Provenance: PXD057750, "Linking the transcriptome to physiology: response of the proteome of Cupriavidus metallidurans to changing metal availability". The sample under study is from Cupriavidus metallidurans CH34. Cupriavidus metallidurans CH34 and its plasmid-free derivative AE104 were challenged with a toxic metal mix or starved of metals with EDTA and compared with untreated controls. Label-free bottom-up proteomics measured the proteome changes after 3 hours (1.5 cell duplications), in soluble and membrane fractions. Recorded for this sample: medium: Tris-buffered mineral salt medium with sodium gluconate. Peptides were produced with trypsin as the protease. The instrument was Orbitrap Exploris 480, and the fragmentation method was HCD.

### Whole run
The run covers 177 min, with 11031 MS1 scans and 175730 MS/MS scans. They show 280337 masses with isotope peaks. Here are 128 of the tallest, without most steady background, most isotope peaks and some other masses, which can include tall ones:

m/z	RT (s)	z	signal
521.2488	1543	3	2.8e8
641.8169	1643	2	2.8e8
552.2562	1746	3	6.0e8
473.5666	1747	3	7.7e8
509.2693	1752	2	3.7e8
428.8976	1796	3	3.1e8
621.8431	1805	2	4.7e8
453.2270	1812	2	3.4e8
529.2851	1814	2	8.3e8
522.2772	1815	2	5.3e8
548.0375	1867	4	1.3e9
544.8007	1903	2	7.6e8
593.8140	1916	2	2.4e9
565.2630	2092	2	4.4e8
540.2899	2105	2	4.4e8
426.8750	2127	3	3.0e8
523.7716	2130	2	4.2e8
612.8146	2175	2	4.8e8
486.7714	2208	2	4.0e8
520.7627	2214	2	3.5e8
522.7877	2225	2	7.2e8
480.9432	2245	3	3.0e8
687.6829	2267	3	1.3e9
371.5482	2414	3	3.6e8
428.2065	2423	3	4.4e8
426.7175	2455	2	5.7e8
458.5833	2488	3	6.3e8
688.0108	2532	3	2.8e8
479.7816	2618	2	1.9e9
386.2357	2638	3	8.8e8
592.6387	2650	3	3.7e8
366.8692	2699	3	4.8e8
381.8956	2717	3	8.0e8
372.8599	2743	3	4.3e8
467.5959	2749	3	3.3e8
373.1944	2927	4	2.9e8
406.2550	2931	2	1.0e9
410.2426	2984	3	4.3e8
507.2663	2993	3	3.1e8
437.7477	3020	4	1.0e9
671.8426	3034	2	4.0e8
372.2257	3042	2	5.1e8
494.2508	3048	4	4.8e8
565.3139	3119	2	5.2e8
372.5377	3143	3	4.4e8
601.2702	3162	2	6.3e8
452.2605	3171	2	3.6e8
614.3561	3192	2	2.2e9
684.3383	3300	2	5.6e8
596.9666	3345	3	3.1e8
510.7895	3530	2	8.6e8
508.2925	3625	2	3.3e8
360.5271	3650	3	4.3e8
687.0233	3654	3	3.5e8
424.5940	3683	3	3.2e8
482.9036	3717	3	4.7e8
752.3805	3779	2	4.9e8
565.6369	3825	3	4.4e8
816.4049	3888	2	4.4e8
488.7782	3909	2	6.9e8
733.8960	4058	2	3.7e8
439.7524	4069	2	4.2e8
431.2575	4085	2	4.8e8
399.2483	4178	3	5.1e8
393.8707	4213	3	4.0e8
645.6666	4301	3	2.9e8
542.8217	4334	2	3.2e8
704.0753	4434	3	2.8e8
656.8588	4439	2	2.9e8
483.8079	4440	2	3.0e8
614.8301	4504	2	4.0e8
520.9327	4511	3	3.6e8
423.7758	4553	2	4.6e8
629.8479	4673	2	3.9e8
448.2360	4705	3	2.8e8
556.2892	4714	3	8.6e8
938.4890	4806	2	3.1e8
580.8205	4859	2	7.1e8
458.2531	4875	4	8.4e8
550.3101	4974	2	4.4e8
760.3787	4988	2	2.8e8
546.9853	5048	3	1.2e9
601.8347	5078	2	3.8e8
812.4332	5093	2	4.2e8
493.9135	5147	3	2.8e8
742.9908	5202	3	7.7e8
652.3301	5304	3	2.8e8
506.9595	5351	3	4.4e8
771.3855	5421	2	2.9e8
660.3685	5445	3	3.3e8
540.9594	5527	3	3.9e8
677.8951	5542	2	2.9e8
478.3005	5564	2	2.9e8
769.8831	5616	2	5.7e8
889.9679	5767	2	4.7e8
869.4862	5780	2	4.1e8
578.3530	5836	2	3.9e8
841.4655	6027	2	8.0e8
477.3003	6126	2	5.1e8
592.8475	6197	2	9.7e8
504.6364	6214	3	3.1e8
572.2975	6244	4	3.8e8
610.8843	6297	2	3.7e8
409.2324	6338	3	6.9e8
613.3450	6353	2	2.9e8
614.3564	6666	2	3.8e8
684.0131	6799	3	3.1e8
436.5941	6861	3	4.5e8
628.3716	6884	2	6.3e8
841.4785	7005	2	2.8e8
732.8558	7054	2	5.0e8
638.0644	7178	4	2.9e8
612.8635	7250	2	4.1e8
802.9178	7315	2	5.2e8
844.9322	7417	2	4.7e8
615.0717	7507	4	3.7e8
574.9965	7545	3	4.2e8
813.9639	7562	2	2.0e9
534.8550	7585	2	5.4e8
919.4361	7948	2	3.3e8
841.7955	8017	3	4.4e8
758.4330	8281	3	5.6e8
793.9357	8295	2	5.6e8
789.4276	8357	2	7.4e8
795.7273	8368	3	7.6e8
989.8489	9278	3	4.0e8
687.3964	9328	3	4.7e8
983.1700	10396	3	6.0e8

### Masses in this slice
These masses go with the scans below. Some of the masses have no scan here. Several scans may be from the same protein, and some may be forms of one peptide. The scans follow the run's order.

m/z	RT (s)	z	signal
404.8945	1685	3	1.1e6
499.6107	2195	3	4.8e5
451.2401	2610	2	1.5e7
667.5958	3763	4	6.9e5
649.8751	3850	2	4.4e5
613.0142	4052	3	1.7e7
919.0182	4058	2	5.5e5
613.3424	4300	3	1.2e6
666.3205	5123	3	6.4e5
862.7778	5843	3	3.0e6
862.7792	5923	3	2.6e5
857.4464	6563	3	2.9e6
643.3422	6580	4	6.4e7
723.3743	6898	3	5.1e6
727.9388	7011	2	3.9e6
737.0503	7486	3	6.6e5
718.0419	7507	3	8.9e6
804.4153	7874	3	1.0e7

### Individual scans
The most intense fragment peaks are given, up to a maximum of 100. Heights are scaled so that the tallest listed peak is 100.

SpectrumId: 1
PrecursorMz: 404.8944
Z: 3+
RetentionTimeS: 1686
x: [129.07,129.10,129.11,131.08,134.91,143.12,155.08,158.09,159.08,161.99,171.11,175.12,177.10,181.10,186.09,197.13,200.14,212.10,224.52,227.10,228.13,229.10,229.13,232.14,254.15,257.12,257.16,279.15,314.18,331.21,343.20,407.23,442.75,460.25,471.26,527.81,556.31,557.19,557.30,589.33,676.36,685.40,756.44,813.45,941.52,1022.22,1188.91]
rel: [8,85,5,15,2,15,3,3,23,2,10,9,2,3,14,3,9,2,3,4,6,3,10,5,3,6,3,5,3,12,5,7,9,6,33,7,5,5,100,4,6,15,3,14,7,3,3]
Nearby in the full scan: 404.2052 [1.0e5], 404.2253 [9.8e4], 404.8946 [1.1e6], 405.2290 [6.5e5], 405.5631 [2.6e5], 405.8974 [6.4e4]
Matched peaks:
  175.12 y1
  232.14 y2
  331.21 y3
  460.25 y4
  557.30 y5
  279.15 y5²⁺
  685.40 y6
  343.20 y6²⁺
  756.44 y7
  813.45 y8
  407.23 y8²⁺
  442.75 y9²⁺
  941.52 y10
  471.26 y10²⁺
  527.81 y11²⁺
  556.31 y12²⁺
  159.08 b2
  158.09 y1-NH3
  314.18 y3-NH3
  254.15 b3-H2O
  131.08 a2
  129.07 GA internal
  143.12 GL-CO internal
  171.11 GL internal
  186.09 GAG internal
  200.14 AK internal
  227.10 PE internal
  228.13 GLG internal
  257.12 GAGA internal
  257.16 GAK internal
  129.11 immonium R
Putative peptide: TGLGAGAKPEVGR
Reliability: 0.99
Source protein: Cell division protein FtsZ (ftsZ, Q1LIN1)

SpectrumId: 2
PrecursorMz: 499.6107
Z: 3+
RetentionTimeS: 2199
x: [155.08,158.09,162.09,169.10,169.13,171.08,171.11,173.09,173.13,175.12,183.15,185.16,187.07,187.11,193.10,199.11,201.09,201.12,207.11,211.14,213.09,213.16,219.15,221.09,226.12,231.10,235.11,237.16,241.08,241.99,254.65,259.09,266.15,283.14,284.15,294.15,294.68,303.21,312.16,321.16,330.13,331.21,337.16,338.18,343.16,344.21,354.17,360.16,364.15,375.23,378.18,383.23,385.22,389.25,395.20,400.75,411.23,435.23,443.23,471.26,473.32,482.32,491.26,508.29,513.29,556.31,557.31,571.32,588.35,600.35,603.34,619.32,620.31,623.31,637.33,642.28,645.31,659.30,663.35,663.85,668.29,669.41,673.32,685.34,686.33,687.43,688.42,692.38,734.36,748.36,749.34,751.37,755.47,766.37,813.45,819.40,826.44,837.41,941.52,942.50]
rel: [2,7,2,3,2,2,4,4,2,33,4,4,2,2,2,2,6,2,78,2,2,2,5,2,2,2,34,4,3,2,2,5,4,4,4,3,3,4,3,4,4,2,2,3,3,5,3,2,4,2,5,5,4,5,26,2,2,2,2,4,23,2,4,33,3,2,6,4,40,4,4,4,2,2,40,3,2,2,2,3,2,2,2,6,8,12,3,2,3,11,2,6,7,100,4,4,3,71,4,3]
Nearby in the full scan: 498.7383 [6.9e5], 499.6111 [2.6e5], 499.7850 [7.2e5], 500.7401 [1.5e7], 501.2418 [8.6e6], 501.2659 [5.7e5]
Matched peaks:
  175.12 y1
  331.21 y3
  557.31 y5
  813.45 y8
  941.52 y10
  471.26 y10²⁺
  663.85 y14²⁺
  692.38 y15²⁺
  171.11 b2
  443.23 b5
  556.31 b6
  158.09 y1-NH3
Putative peptide: LGNTGLGAGAKPEVGR
Reliability: 0.40
Alternatives: none of these (confidence 0.60)
Source protein: Cell division protein FtsZ (ftsZ, Q1LIN1), if the peptide is right

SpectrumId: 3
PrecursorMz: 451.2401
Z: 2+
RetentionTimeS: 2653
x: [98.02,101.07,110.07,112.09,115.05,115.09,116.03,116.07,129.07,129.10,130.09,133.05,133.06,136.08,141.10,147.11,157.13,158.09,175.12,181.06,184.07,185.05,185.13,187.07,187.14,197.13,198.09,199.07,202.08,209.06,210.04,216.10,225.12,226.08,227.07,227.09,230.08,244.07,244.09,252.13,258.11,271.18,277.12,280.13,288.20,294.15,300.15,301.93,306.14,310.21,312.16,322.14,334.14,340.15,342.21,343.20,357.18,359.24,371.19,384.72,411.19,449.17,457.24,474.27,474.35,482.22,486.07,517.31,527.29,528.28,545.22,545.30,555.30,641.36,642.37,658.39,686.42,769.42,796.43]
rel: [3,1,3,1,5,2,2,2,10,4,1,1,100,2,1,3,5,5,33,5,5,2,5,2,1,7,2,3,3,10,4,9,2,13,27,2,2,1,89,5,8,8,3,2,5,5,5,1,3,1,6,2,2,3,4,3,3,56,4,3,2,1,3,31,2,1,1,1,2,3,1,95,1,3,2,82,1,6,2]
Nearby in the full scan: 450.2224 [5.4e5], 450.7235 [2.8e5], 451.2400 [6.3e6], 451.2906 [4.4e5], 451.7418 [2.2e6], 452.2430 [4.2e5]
Matched peaks:
  175.12 y1
  288.20 y2
  359.24 y3
  474.27 y4
  545.30 y5
  658.39 y6
  244.09 b2
  357.18 b3
  158.09 y1-NH3
  271.18 y2-NH3
  342.21 y3-NH3
  457.24 y4-NH3
  527.29 y5-H2O
  528.28 y5-NH3
  641.36 y6-NH3
  769.42 y7-NH3
  384.72 y7-H2O²⁺
  226.08 b2-H2O
  227.07 b2-NH3
  340.15 b3-NH3
  216.10 a2
  157.13 IA-CO internal
  185.13 IA internal
  187.07 AD internal
  258.11 ADA internal
  300.15 IAD internal
  371.19 IADA internal
  101.07 immonium Q
  112.09 immonium R-NH3
Putative peptide: DQIADALR
Reliability: 0.98
Source protein: Cell division protein FtsZ (ftsZ, Q1LIN1)

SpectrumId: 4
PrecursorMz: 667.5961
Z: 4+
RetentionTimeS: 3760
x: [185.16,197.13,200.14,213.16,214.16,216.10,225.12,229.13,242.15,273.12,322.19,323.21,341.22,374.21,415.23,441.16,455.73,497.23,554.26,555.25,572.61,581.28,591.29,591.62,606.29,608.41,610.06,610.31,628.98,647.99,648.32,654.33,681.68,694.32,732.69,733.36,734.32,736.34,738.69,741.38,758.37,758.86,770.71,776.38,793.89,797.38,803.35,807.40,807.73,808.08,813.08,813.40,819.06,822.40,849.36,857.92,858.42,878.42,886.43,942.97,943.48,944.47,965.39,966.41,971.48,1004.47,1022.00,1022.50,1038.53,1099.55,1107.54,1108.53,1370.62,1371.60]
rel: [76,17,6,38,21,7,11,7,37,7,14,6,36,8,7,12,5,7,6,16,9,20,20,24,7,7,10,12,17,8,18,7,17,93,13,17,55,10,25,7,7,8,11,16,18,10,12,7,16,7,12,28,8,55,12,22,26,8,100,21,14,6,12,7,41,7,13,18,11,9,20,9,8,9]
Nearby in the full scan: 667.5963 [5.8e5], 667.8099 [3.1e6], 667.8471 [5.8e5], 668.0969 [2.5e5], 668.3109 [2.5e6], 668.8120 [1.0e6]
Matched peaks:
  374.21 y3
  734.32 y6
  849.36 y7
  581.28 y10²⁺
  694.32 y12²⁺
  758.37 y13²⁺
  793.89 y14²⁺
  822.40 y15²⁺
  857.92 y16²⁺
  886.43 y17²⁺
  591.29 y17³⁺
  942.97 y18²⁺
  628.98 y18³⁺
  971.48 y19²⁺
  647.99 y19³⁺
  1022.00 y20²⁺
  681.68 y20³⁺
  1107.54 y22²⁺
  738.69 y22³⁺
  776.38 y23³⁺
  819.06 y24³⁺
  213.16 b2
  341.22 b3
  808.08 b24³⁺
  229.13 y2-NH3
  1370.62 y12-NH3
  813.40 y15-H2O²⁺
  323.21 b3-H2O
  1038.53 b21-H2O²⁺
  185.16 a2
  200.14 AK internal
  214.16 LQ-CO internal
  216.10 NT internal
  242.15 LQ internal
  273.12 GNT internal
  591.62 y17³⁺+i
  648.32 y19³⁺+i
  858.42 y16²⁺+i
  1022.50 y20²⁺+i
Putative peptide: VLQLGNTGLGAGAKPEVGRN[Deamidated]C[Carbamidomethyl]AEQAR
Reliability: 0.98
Source protein: Cell division protein FtsZ (ftsZ, Q1LIN1)

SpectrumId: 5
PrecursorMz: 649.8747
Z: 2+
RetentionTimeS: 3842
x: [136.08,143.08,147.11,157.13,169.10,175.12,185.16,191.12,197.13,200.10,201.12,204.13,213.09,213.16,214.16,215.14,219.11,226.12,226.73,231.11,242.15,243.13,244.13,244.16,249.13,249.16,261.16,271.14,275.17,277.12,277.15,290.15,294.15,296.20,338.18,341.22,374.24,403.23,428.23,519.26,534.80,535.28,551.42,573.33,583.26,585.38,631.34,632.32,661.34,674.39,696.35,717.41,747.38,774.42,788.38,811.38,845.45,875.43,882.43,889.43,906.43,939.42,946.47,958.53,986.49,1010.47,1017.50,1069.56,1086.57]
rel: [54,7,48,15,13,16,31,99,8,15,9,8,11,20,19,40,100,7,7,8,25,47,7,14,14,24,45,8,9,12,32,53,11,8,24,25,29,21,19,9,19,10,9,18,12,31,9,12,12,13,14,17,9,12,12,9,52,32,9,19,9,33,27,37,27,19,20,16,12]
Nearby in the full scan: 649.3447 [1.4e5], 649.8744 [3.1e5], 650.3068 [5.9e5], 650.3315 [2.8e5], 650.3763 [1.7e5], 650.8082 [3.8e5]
Matched peaks:
  147.11 y1
  275.17 y3
  403.23 y5
  573.33 y7
  674.39 y8
  845.45 y10
  958.53 y11
  213.16 b2
  341.22 b3
  201.12 y2-NH3
  1069.56 y12-NH3
  534.80 y12-H2O²⁺
  535.28 y12-NH3²⁺
  185.16 a2
  200.10 AGA internal
  242.15 LGA internal
Putative peptide: VLQLGNTGLGAGAK
Reliability: 0.99
Source protein: Cell division protein FtsZ (ftsZ, Q1LIN1)

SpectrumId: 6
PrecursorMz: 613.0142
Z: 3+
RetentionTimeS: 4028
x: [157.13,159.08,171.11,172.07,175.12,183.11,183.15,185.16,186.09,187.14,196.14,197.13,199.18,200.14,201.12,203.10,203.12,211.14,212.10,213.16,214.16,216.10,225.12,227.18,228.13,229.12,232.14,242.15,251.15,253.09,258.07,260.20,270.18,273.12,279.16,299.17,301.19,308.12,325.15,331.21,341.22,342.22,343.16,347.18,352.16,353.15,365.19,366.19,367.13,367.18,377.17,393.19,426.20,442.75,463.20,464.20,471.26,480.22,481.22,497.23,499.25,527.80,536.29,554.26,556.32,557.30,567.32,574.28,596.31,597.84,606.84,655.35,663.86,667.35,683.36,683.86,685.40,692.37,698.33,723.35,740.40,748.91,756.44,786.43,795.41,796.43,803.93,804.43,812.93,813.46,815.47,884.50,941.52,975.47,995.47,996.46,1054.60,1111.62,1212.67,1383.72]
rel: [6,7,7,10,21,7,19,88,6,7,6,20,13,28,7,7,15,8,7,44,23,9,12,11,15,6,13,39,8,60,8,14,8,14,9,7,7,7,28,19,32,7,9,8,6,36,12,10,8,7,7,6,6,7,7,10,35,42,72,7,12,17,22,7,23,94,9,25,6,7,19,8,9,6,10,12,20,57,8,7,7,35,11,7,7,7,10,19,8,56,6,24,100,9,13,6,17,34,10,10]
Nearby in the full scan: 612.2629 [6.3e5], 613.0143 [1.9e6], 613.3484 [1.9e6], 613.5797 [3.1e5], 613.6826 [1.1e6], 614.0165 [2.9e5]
Compared with scan 5, the neutral mass is about 538.29 Da heavier. Recurring here: scan 5's b2 and b3. Moved by the same mass: scan 5's y1 to 685.40 (y6 here), y3 to 813.46 (y8 here), y5 to 941.52 (y10 here), y7 to 1111.62 (y12 here), y8 to 1212.67 (y13 here).
Matched peaks:
  175.12 y1
  232.14 y2
  331.21 y3
  557.30 y5
  279.16 y5²⁺
  685.40 y6
  756.44 y7
  813.46 y8
  884.50 y9
  442.75 y9²⁺
  941.52 y10
  471.26 y10²⁺
  1054.60 y11
  527.80 y11²⁺
  1111.62 y12
  556.32 y12²⁺
  1212.67 y13
  606.84 y13²⁺
  663.86 y14²⁺
  1383.72 y15
  692.37 y15²⁺
  748.91 y16²⁺
  812.93 y17²⁺
  213.16 b2
  341.22 b3
  796.43 y8-NH3
  597.84 y13-H2O²⁺
  655.35 y14-NH3²⁺
  683.36 y15-H2O²⁺
  683.86 y15-NH3²⁺
  740.40 y16-NH3²⁺
  803.93 y17-H2O²⁺
  804.43 y17-NH3²⁺
  185.16 a2
  159.08 TG internal
  171.11 LG internal
  172.07 GN internal
  186.09 GAG internal
  200.14 AK internal
  201.12 EV-CO internal
  214.16 LQ-CO internal
  216.10 NT internal
  228.13 GLG internal
  229.12 EV internal
  242.15 LQ internal
  273.12 GNT internal
  299.17 QLG internal
Putative peptide: VLQLGNTGLGAGAKPEVGR
Reliability: 0.99
Source protein: Cell division protein FtsZ (ftsZ, Q1LIN1)

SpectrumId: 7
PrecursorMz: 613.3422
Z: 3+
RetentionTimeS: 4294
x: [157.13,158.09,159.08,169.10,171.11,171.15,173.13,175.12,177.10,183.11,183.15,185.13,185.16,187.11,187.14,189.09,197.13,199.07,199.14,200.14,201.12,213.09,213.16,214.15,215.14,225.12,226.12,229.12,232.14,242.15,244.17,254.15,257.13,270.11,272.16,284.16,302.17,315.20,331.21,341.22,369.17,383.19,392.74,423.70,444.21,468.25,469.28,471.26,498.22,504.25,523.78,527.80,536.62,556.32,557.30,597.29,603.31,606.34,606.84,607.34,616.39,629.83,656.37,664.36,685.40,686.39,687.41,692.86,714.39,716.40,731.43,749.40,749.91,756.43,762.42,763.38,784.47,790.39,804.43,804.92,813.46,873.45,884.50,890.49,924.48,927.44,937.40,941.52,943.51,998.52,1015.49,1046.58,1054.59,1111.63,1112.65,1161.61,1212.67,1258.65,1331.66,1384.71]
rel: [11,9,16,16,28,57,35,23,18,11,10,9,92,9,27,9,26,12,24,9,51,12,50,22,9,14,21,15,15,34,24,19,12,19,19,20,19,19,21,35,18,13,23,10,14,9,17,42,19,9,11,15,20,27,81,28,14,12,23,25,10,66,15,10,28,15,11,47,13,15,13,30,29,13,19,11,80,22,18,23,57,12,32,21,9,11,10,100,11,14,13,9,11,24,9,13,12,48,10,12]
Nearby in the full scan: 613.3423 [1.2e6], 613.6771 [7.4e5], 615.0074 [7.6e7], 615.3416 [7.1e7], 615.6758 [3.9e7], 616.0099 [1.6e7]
Relative to scan 6, the neutral mass is about 0.98 Da heavier. Shared peaks include scan 6's y10, y10²⁺, y11, y11²⁺, y12, y12²⁺, y13 and y13²⁺. Shifted by that mass, divided by the ion's charge: scan 6's y14²⁺ to 664.36, y15 to 1384.71, y15²⁺ to 692.86, y16²⁺ to 749.40.
Matched peaks:
  175.12 y1
  232.14 y2
  331.21 y3
  557.30 y5
  685.40 y6
  756.43 y7
  813.46 y8
  884.50 y9
  941.52 y10
  471.26 y10²⁺
  1054.59 y11
  527.80 y11²⁺
  1111.63 y12
  556.32 y12²⁺
  1212.67 y13
  606.84 y13²⁺
  664.36 y14²⁺
  1384.71 y15
  692.86 y15²⁺
  749.40 y16²⁺
  213.16 b2
  341.22 b3
  158.09 y1-NH3
  924.48 y10-NH3
  804.43 y17-H2O²⁺
  804.92 y17-NH3²⁺
  185.16 a2
  607.34 precursor-H2O³⁺
  242.15 LGA internal
  257.13 GAGA internal
  383.19 PEVG internal
Putative peptide: VLQLGN[Deamidated]TGLGAGAKPEVGR
Reliability: 0.99
Source protein: Cell division protein FtsZ (ftsZ, Q1LIN1)

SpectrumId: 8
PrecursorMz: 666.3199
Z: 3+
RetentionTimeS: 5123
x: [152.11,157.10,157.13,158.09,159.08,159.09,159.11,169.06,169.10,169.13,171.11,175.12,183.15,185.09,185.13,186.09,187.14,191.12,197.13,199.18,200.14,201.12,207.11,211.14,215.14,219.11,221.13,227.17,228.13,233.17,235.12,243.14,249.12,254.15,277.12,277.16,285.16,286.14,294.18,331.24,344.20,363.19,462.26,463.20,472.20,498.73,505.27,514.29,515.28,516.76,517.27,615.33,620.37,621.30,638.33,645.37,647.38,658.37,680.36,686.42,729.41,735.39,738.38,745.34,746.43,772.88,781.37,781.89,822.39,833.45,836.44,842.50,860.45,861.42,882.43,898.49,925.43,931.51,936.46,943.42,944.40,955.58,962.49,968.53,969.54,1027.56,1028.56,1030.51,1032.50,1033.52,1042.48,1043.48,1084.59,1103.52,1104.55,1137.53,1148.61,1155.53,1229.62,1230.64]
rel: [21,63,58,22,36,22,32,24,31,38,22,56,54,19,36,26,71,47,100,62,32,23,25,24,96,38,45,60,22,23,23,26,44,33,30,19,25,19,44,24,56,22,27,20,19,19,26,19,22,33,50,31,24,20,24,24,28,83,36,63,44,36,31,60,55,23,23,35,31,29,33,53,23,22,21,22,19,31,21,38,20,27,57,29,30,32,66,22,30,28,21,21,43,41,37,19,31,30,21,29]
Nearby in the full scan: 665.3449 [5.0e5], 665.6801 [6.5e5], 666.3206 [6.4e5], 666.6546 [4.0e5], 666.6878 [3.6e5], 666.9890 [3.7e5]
Matched peaks:
  331.24 y3
  645.37 y6
  860.45 y8
  157.10 b2
  285.16 b3
  1103.52 y10-CH4SO
Putative peptide: GVQGVEFIC[Carbamidomethyl]M[Oxidation]NTDAQALK
Reliability: 0.90
Source protein: Cell division protein FtsZ (ftsZ, Q1LIN1)
Probable co-eluting peptide: KIEYIVLDDATDTTTAVK, 3+, precursor 666.02. Ions: y6 620.37, b5 647.38, y7 735.39, y8 836.44, y11 1137.53

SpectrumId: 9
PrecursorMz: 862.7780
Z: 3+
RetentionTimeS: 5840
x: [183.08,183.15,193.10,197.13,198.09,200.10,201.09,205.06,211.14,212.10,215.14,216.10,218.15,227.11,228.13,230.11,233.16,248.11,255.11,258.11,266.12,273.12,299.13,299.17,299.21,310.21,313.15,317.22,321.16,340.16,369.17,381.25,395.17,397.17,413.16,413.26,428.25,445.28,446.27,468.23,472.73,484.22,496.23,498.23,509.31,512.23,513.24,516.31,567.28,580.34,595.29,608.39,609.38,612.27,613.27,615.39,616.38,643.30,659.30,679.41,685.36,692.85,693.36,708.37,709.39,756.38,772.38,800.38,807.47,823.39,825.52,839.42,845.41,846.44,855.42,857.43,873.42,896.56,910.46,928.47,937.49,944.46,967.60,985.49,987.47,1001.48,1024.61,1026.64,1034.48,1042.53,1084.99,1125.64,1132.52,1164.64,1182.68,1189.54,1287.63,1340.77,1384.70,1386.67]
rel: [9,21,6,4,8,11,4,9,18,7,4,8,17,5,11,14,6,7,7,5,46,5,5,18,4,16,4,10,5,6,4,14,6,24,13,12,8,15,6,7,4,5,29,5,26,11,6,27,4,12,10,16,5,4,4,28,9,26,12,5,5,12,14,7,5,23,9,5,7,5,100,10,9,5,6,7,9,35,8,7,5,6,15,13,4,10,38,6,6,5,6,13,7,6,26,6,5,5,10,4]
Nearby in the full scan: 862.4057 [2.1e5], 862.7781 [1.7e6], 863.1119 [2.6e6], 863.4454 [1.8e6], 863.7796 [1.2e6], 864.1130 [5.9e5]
Matched peaks:
  218.15 y2
  317.22 y3
  445.28 y4
  516.31 y5
  615.39 y6
  825.52 y8
  413.26 y8²⁺
  896.56 y9
  967.60 y10
  1024.61 y11
  1182.68 y13
  1340.77 y15
  266.12 b3
  397.17 b4
  496.23 b5
  643.30 b6
  756.38 b7
  857.43 b8
  928.47 b9
  985.49 b10
  1132.52 b11
  1189.54 b12
  595.29 b12²⁺
  299.21 y3-H2O
  428.25 y4-NH3
  248.11 b3-H2O
  313.15 b6-H2O²⁺
  839.42 b8-H2O
  910.46 b9-H2O
  369.17 a4
  183.15 PI-CO internal
  197.13 IT-H2O internal
  198.09 GGT-H2O internal
  200.10 AQ internal
  205.06 GM[Oxidation] internal
  211.14 PI internal
  212.10 TAG-H2O internal
  215.14 IT internal
  216.10 GGT internal
  228.13 QV internal
  230.11 TAG internal
  273.12 GGGT internal
  299.17 VAQ internal
  310.21 PIV internal
  381.25 APIV internal
  509.31 PIVAQ internal
Putative peptide: GAHMVFITAGM[Oxidation]GGGTGTGAAPIVAQVAK
Reliability: 0.98
Source protein: Cell division protein FtsZ (ftsZ, Q1LIN1)

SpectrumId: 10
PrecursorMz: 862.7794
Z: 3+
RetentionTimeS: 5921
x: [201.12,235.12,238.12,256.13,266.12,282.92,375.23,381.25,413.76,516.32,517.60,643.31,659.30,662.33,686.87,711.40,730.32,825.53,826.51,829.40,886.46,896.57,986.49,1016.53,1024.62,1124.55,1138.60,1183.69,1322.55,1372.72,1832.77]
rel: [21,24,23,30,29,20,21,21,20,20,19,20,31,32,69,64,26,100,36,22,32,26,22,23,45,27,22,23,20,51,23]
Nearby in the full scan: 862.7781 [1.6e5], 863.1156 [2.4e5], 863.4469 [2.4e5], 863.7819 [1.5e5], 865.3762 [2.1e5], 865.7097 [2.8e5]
Matched peaks:
  516.32 y5
  825.53 y8
  896.57 y9
  1024.62 y11
  266.12 b3
  643.31 b6
  986.49 b22²⁺
  201.12 y2-NH3
  381.25 APIV internal
Putative peptide: GAHMVFITAGM[Oxidation]GGGTGTGAAPIVAQVAK
Reliability: 0.50
Alternatives: GAHM[Oxidation]VFITAGMGGGTGTGAAPIVAQVAK (confidence 0.40)
Source protein: Cell division protein FtsZ (ftsZ, Q1LIN1)

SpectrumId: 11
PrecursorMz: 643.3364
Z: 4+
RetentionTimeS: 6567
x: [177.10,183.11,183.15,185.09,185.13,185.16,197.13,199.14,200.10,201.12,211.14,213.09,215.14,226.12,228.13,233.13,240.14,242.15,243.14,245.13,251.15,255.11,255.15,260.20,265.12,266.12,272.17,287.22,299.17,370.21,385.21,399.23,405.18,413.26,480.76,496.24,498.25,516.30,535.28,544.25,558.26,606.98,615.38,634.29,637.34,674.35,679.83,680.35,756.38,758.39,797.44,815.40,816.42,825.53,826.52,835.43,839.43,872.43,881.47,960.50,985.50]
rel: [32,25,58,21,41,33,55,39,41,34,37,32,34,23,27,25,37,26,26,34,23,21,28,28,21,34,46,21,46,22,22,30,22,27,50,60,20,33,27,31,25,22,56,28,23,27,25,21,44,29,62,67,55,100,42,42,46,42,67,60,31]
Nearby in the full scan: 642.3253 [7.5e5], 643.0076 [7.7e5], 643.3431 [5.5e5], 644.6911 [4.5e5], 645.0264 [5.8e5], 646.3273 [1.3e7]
Compared with scan 9, this peptide measures about 16.00 Da lighter. The peaks in common include scan 9's b3, b5, b7, b10, y5, y6, y8 and y8²⁺.
Matched peaks:
  516.30 y5
  615.38 y6
  825.53 y8
  413.26 y8²⁺
  266.12 b3
  496.24 b5
  756.38 b7
  985.50 b10
  201.12 y2-NH3
  839.43 b8-H2O
  200.10 GAA internal
  240.14 AAP internal
  299.17 VAQ internal
  370.21 AQVA internal
Putative peptide: GAHMVFITAGMGGGTGTGAAPIVAQVAK
Reliability: 0.90
Source protein: Cell division protein FtsZ (ftsZ, Q1LIN1)

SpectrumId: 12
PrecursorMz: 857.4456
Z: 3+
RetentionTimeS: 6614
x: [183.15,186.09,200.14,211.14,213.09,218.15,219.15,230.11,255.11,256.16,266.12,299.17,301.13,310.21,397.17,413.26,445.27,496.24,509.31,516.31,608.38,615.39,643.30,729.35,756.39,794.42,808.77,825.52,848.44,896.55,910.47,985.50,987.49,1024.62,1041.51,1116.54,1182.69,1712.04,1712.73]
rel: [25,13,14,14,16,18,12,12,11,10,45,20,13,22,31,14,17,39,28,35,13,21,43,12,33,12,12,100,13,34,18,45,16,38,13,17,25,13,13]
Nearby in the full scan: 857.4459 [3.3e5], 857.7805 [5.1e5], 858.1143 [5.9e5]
The same neutral mass as scan 11, in a different charge state. The peaks in common include that scan's b3, b5, b7, b10, y5, y6, y8 and y8²⁺.
Matched peaks:
  218.15 y2
  445.27 y4
  516.31 y5
  615.39 y6
  825.52 y8
  413.26 y8²⁺
  896.55 y9
  1024.62 y11
  1182.69 y13
  266.12 b3
  397.17 b4
  496.24 b5
  643.30 b6
  756.39 b7
  985.50 b10
  1116.54 b11
  200.14 y2-H2O
  848.44 y20-H2O²⁺
  910.47 b9-H2O
  183.15 PI-CO internal
  211.14 PI internal
  230.11 TAG internal
  299.17 VAQ internal
  310.21 PIV internal
  509.31 PIVAQ internal
  608.38 PIVAQV internal
Putative peptide: GAHMVFITAGMGGGTGTGAAPIVAQVAK
Reliability: 0.99
Source protein: Cell division protein FtsZ (ftsZ, Q1LIN1)

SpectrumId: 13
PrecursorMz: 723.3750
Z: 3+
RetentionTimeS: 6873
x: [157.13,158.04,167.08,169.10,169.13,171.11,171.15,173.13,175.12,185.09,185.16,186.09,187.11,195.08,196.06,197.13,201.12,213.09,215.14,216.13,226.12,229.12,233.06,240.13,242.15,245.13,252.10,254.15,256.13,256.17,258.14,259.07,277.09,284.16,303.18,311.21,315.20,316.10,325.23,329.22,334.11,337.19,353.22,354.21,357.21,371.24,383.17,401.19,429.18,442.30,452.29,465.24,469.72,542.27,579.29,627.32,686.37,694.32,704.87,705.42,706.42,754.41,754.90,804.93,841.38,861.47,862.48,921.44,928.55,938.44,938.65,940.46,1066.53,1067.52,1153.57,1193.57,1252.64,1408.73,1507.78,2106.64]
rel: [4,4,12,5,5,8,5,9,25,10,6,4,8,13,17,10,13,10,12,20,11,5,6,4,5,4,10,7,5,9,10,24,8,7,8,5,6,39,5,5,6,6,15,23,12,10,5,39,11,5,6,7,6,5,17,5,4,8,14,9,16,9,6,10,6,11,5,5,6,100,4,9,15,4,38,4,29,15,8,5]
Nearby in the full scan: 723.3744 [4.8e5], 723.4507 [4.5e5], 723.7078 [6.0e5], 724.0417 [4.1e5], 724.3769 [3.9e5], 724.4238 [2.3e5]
Matched peaks:
  175.12 y1
  303.18 y3
  579.29 y5
  694.32 y6
  841.38 y7
  938.44 y8
  469.72 y8²⁺
  1066.53 y9
  1153.57 y10
  1252.64 y11
  1408.73 y13
  704.87 y13²⁺
  1507.78 y14
  804.93 y15²⁺
  861.47 y16²⁺
  277.09 b2
  334.11 b3
  213.09 b2-CH4SO
  259.07 b2-H2O
  316.10 b3-H2O
  429.18 b4-H2O
  542.27 b5-H2O
  169.10 VS-H2O internal
  171.11 GI internal
  173.13 TV-CO internal
  187.11 VS internal
  197.13 LT-H2O internal
  201.12 TV internal
  215.14 LT internal
  216.13 SK internal
  240.13 TVG-H2O internal
  245.13 PF internal
  256.17 VGV internal
  258.14 TVG internal
  315.20 VSK internal
  357.21 TVGV internal
Putative peptide: EM[Oxidation]GILTVGVVSKPFDFEGAR
Reliability: 0.99
Source protein: Cell division protein FtsZ (ftsZ, Q1LIN1)

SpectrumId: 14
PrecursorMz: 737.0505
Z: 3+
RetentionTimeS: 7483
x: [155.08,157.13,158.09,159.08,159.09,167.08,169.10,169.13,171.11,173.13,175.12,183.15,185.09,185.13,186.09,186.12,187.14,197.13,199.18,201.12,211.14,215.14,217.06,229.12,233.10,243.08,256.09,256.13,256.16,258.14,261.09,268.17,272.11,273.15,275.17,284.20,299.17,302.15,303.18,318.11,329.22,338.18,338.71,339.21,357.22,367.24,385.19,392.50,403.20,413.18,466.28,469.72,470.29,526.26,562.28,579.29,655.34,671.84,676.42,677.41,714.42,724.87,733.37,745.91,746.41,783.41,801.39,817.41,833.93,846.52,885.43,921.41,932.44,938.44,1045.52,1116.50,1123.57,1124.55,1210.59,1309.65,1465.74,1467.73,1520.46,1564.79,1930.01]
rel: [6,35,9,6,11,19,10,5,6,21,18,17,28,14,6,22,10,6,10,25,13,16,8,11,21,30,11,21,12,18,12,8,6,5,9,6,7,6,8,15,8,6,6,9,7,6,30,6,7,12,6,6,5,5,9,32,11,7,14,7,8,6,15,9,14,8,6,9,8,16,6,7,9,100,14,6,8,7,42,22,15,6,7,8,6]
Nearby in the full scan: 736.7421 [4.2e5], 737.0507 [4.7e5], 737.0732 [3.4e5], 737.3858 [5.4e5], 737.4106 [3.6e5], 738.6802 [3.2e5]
Against scan 13, the neutral mass is about 41.03 Da heavier. Shared peaks include that scan's y1, y3, y5, y8 and y8²⁺. Moved by the same mass: that scan's b2 to 318.11 (b3 here).
Matched peaks:
  175.12 y1
  303.18 y3
  579.29 y5
  938.44 y8
  469.72 y8²⁺
  562.28 y9²⁺
  1210.59 y10
  1309.65 y11
  655.34 y11²⁺
  1465.74 y13
  733.37 y13²⁺
  261.09 b2
  318.11 b3
  158.09 y1-NH3
  921.41 y8-NH3
  243.08 b2-H2O
  413.18 b4-H2O
  783.41 b8-H2O
  233.10 a2
  258.14 TVG internal
  284.20 GIL internal
  302.15 MGI internal
Putative peptide: EMGILTVGVVSK[Carbamidomethyl]PFDFEGAR
Reliability: 0.90
Source protein: Cell division protein FtsZ (ftsZ, Q1LIN1)

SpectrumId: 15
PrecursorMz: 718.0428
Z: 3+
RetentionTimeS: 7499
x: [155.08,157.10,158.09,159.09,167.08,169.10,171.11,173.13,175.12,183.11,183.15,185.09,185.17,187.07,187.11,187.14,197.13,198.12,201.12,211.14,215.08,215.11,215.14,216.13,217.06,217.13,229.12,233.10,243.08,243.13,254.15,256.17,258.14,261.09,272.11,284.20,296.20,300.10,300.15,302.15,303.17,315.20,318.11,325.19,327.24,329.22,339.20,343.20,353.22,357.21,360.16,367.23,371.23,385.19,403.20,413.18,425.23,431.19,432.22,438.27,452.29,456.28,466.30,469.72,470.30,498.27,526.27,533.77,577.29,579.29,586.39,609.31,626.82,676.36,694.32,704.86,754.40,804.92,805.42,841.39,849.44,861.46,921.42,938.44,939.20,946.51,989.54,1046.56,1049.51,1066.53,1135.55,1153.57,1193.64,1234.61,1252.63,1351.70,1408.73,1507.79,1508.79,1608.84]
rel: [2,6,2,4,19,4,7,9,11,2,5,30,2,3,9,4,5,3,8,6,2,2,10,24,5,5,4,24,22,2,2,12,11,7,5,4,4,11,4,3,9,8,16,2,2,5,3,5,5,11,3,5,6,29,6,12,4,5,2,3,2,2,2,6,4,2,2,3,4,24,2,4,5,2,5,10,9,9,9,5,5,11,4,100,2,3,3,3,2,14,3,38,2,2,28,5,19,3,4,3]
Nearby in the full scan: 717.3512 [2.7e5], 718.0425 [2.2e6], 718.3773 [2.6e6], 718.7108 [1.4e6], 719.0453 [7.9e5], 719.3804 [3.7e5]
Compared with scan 14, this peptide measures about 57.02 Da lighter. Recurring here: that scan's b2, b3, y1, y3, y5, y8 and y8²⁺. Moved by the same mass, divided by the ion's charge: scan 14's y9²⁺ to 533.77, y10 to 1153.57, y11 to 1252.63, y11²⁺ to 626.82, y13 to 1408.73.
Matched peaks:
  175.12 y1
  303.17 y3
  432.22 y4
  579.29 y5
  694.32 y6
  841.39 y7
  938.44 y8
  469.72 y8²⁺
  1066.53 y9
  533.77 y9²⁺
  1153.57 y10
  577.29 y10²⁺
  1252.63 y11
  626.82 y11²⁺
  1351.70 y12
  676.36 y12²⁺
  1408.73 y13
  704.86 y13²⁺
  1507.79 y14
  754.40 y14²⁺
  1608.84 y15
  804.92 y15²⁺
  861.46 y16²⁺
  946.51 y18²⁺
  261.09 b2
  318.11 b3
  431.19 b4
  158.09 y1-NH3
  921.42 y8-NH3
  1049.51 y9-NH3
  1135.55 y10-H2O
  1234.61 y11-H2O
  243.08 b2-H2O
  300.10 b3-H2O
  413.18 b4-H2O
  526.27 b5-H2O
  233.10 a2
  403.20 a4
  157.10 VG internal
  169.10 VS-H2O internal
  171.11 GI internal
  173.13 TV-CO internal
  183.11 TV-H2O internal
  187.07 EG internal
  187.11 VS internal
  187.14 LT-CO internal
  197.13 LT-H2O internal
  198.12 SK-H2O internal
  201.12 TV internal
  215.14 LT internal
  216.13 SK internal
  256.17 VGV internal
  258.14 TVG internal
  284.20 GIL internal
  302.15 MGI internal
  315.20 VSK internal
  343.20 GVVS internal
  357.21 TVGV internal
  360.16 PFD internal
  805.42 y15²⁺+i
  1508.79 y14+i
Putative peptide: EMGILTVGVVSKPFDFEGAR
Reliability: 0.99
Source protein: Cell division protein FtsZ (ftsZ, Q1LIN1)

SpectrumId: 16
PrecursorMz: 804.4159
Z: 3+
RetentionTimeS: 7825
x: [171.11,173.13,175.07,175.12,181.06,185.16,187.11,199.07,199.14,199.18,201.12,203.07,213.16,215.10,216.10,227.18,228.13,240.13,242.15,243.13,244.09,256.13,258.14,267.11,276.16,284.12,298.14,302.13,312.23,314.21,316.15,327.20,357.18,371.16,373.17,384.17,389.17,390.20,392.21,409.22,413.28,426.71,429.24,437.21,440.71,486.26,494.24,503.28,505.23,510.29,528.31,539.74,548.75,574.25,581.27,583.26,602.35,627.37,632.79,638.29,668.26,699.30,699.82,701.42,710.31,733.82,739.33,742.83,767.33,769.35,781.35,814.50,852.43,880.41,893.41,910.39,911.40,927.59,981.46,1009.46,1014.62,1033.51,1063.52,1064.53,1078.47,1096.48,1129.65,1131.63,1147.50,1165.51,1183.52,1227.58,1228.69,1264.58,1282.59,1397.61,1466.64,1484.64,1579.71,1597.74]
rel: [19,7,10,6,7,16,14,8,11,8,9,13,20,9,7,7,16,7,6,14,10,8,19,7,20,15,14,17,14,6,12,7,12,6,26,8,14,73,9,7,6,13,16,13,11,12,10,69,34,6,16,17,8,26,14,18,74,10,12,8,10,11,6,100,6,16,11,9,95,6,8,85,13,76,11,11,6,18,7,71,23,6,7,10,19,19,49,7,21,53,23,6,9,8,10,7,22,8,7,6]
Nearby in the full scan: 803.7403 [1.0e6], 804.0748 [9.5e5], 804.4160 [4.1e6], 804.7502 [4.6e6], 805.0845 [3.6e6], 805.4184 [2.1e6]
Matched peaks:
  276.16 y2
  390.20 y3
  503.28 y4
  602.35 y5
  701.42 y6
  814.50 y7
  927.59 y8
  1014.62 y9
  1129.65 y10
  171.11 b2
  437.21 b4
  494.24 b5
  581.27 b6
  638.29 b7
  767.33 b8
  384.17 b8²⁺
  880.41 b9
  440.71 b9²⁺
  1009.46 b10
  505.23 b10²⁺
  1096.48 b11
  548.75 b11²⁺
  1183.52 b12
  1282.59 b13
  1397.61 b14
  699.30 b14²⁺
  1484.64 b15
  742.83 b15²⁺
  1597.74 b16
  258.14 y2-H2O
  373.17 y3-NH3
  486.26 y4-NH3
  1078.47 b11-H2O
  539.74 b11-H2O²⁺
  1165.51 b12-H2O
  583.26 b12-H2O²⁺
  1264.58 b13-H2O
  632.79 b13-H2O²⁺
  1466.64 b15-H2O
  733.82 b15-H2O²⁺
  1579.71 b16-H2O
  409.22 a4
  739.33 a8
  981.46 a10
  173.13 SL-CO internal
  175.07 SS internal
  185.16 IV-CO internal
  187.11 SV internal
  199.14 VV internal
  199.18 LI-CO internal
  201.12 SL internal
  203.07 DS internal
  213.16 IV internal
  215.10 VD internal
  216.10 NE-CO internal
  227.18 LI internal
  228.13 LN internal
  243.13 EL internal
  244.09 NE internal
  267.11 EH internal
  284.12 SVD-H2O internal
  298.14 DSL-H2O internal
  302.13 SVD internal
  312.23 IVV internal
  314.21 SLI internal
  316.15 DSL internal
  327.20 VLN internal
  357.18 LNE internal
  389.17 SSVD internal
  413.28 SLIV internal
  429.24 DSLI internal
Putative peptide: VAEHGSGELESSVDSLIVVLNEK
Reliability: 0.99
Source protein: Cell division protein FtsZ (ftsZ, Q1LIN1)

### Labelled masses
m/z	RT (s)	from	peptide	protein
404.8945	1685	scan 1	TGLGAGAKPEVGR	ftsZ
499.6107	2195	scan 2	LGNTGLGAGAKPEVGR (only a guess)	ftsZ, if the peptide is right
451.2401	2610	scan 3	DQIADALR	ftsZ
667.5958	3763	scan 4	VLQLGNTGLGAGAKPEVGRN[Deamidated]C[Carbamidomethyl]AEQAR	ftsZ
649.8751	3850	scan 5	VLQLGNTGLGAGAK	ftsZ
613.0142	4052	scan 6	VLQLGNTGLGAGAKPEVGR	ftsZ
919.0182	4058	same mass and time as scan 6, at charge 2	VLQLGNTGLGAGAKPEVGR	ftsZ
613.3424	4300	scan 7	VLQLGN[Deamidated]TGLGAGAKPEVGR	ftsZ
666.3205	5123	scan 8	GVQGVEFIC[Carbamidomethyl]M[Oxidation]NTDAQALK	ftsZ
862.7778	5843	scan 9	GAHMVFITAGM[Oxidation]GGGTGTGAAPIVAQVAK	ftsZ
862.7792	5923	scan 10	GAHMVFITAGM[Oxidation]GGGTGTGAAPIVAQVAK (site uncertain)	ftsZ
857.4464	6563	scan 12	GAHMVFITAGMGGGTGTGAAPIVAQVAK	ftsZ
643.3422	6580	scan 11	GAHMVFITAGMGGGTGTGAAPIVAQVAK	ftsZ
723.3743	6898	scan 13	EM[Oxidation]GILTVGVVSKPFDFEGAR	ftsZ
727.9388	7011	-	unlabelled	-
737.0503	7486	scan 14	EMGILTVGVVSK[Carbamidomethyl]PFDFEGAR	ftsZ
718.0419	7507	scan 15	EMGILTVGVVSKPFDFEGAR	ftsZ
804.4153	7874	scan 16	VAEHGSGELESSVDSLIVVLNEK	ftsZ

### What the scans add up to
- Scans 1, 3, 4, 5, 6, 7, 8, 9, 10, 11, 12, 13, 14, 15 and 16: 9 peptides of Cell division protein FtsZ (ftsZ, Q1LIN1). These scans cover residues 36-53, 60-141 and 145-167 of its 396 residues. Scan 2 may belong here too.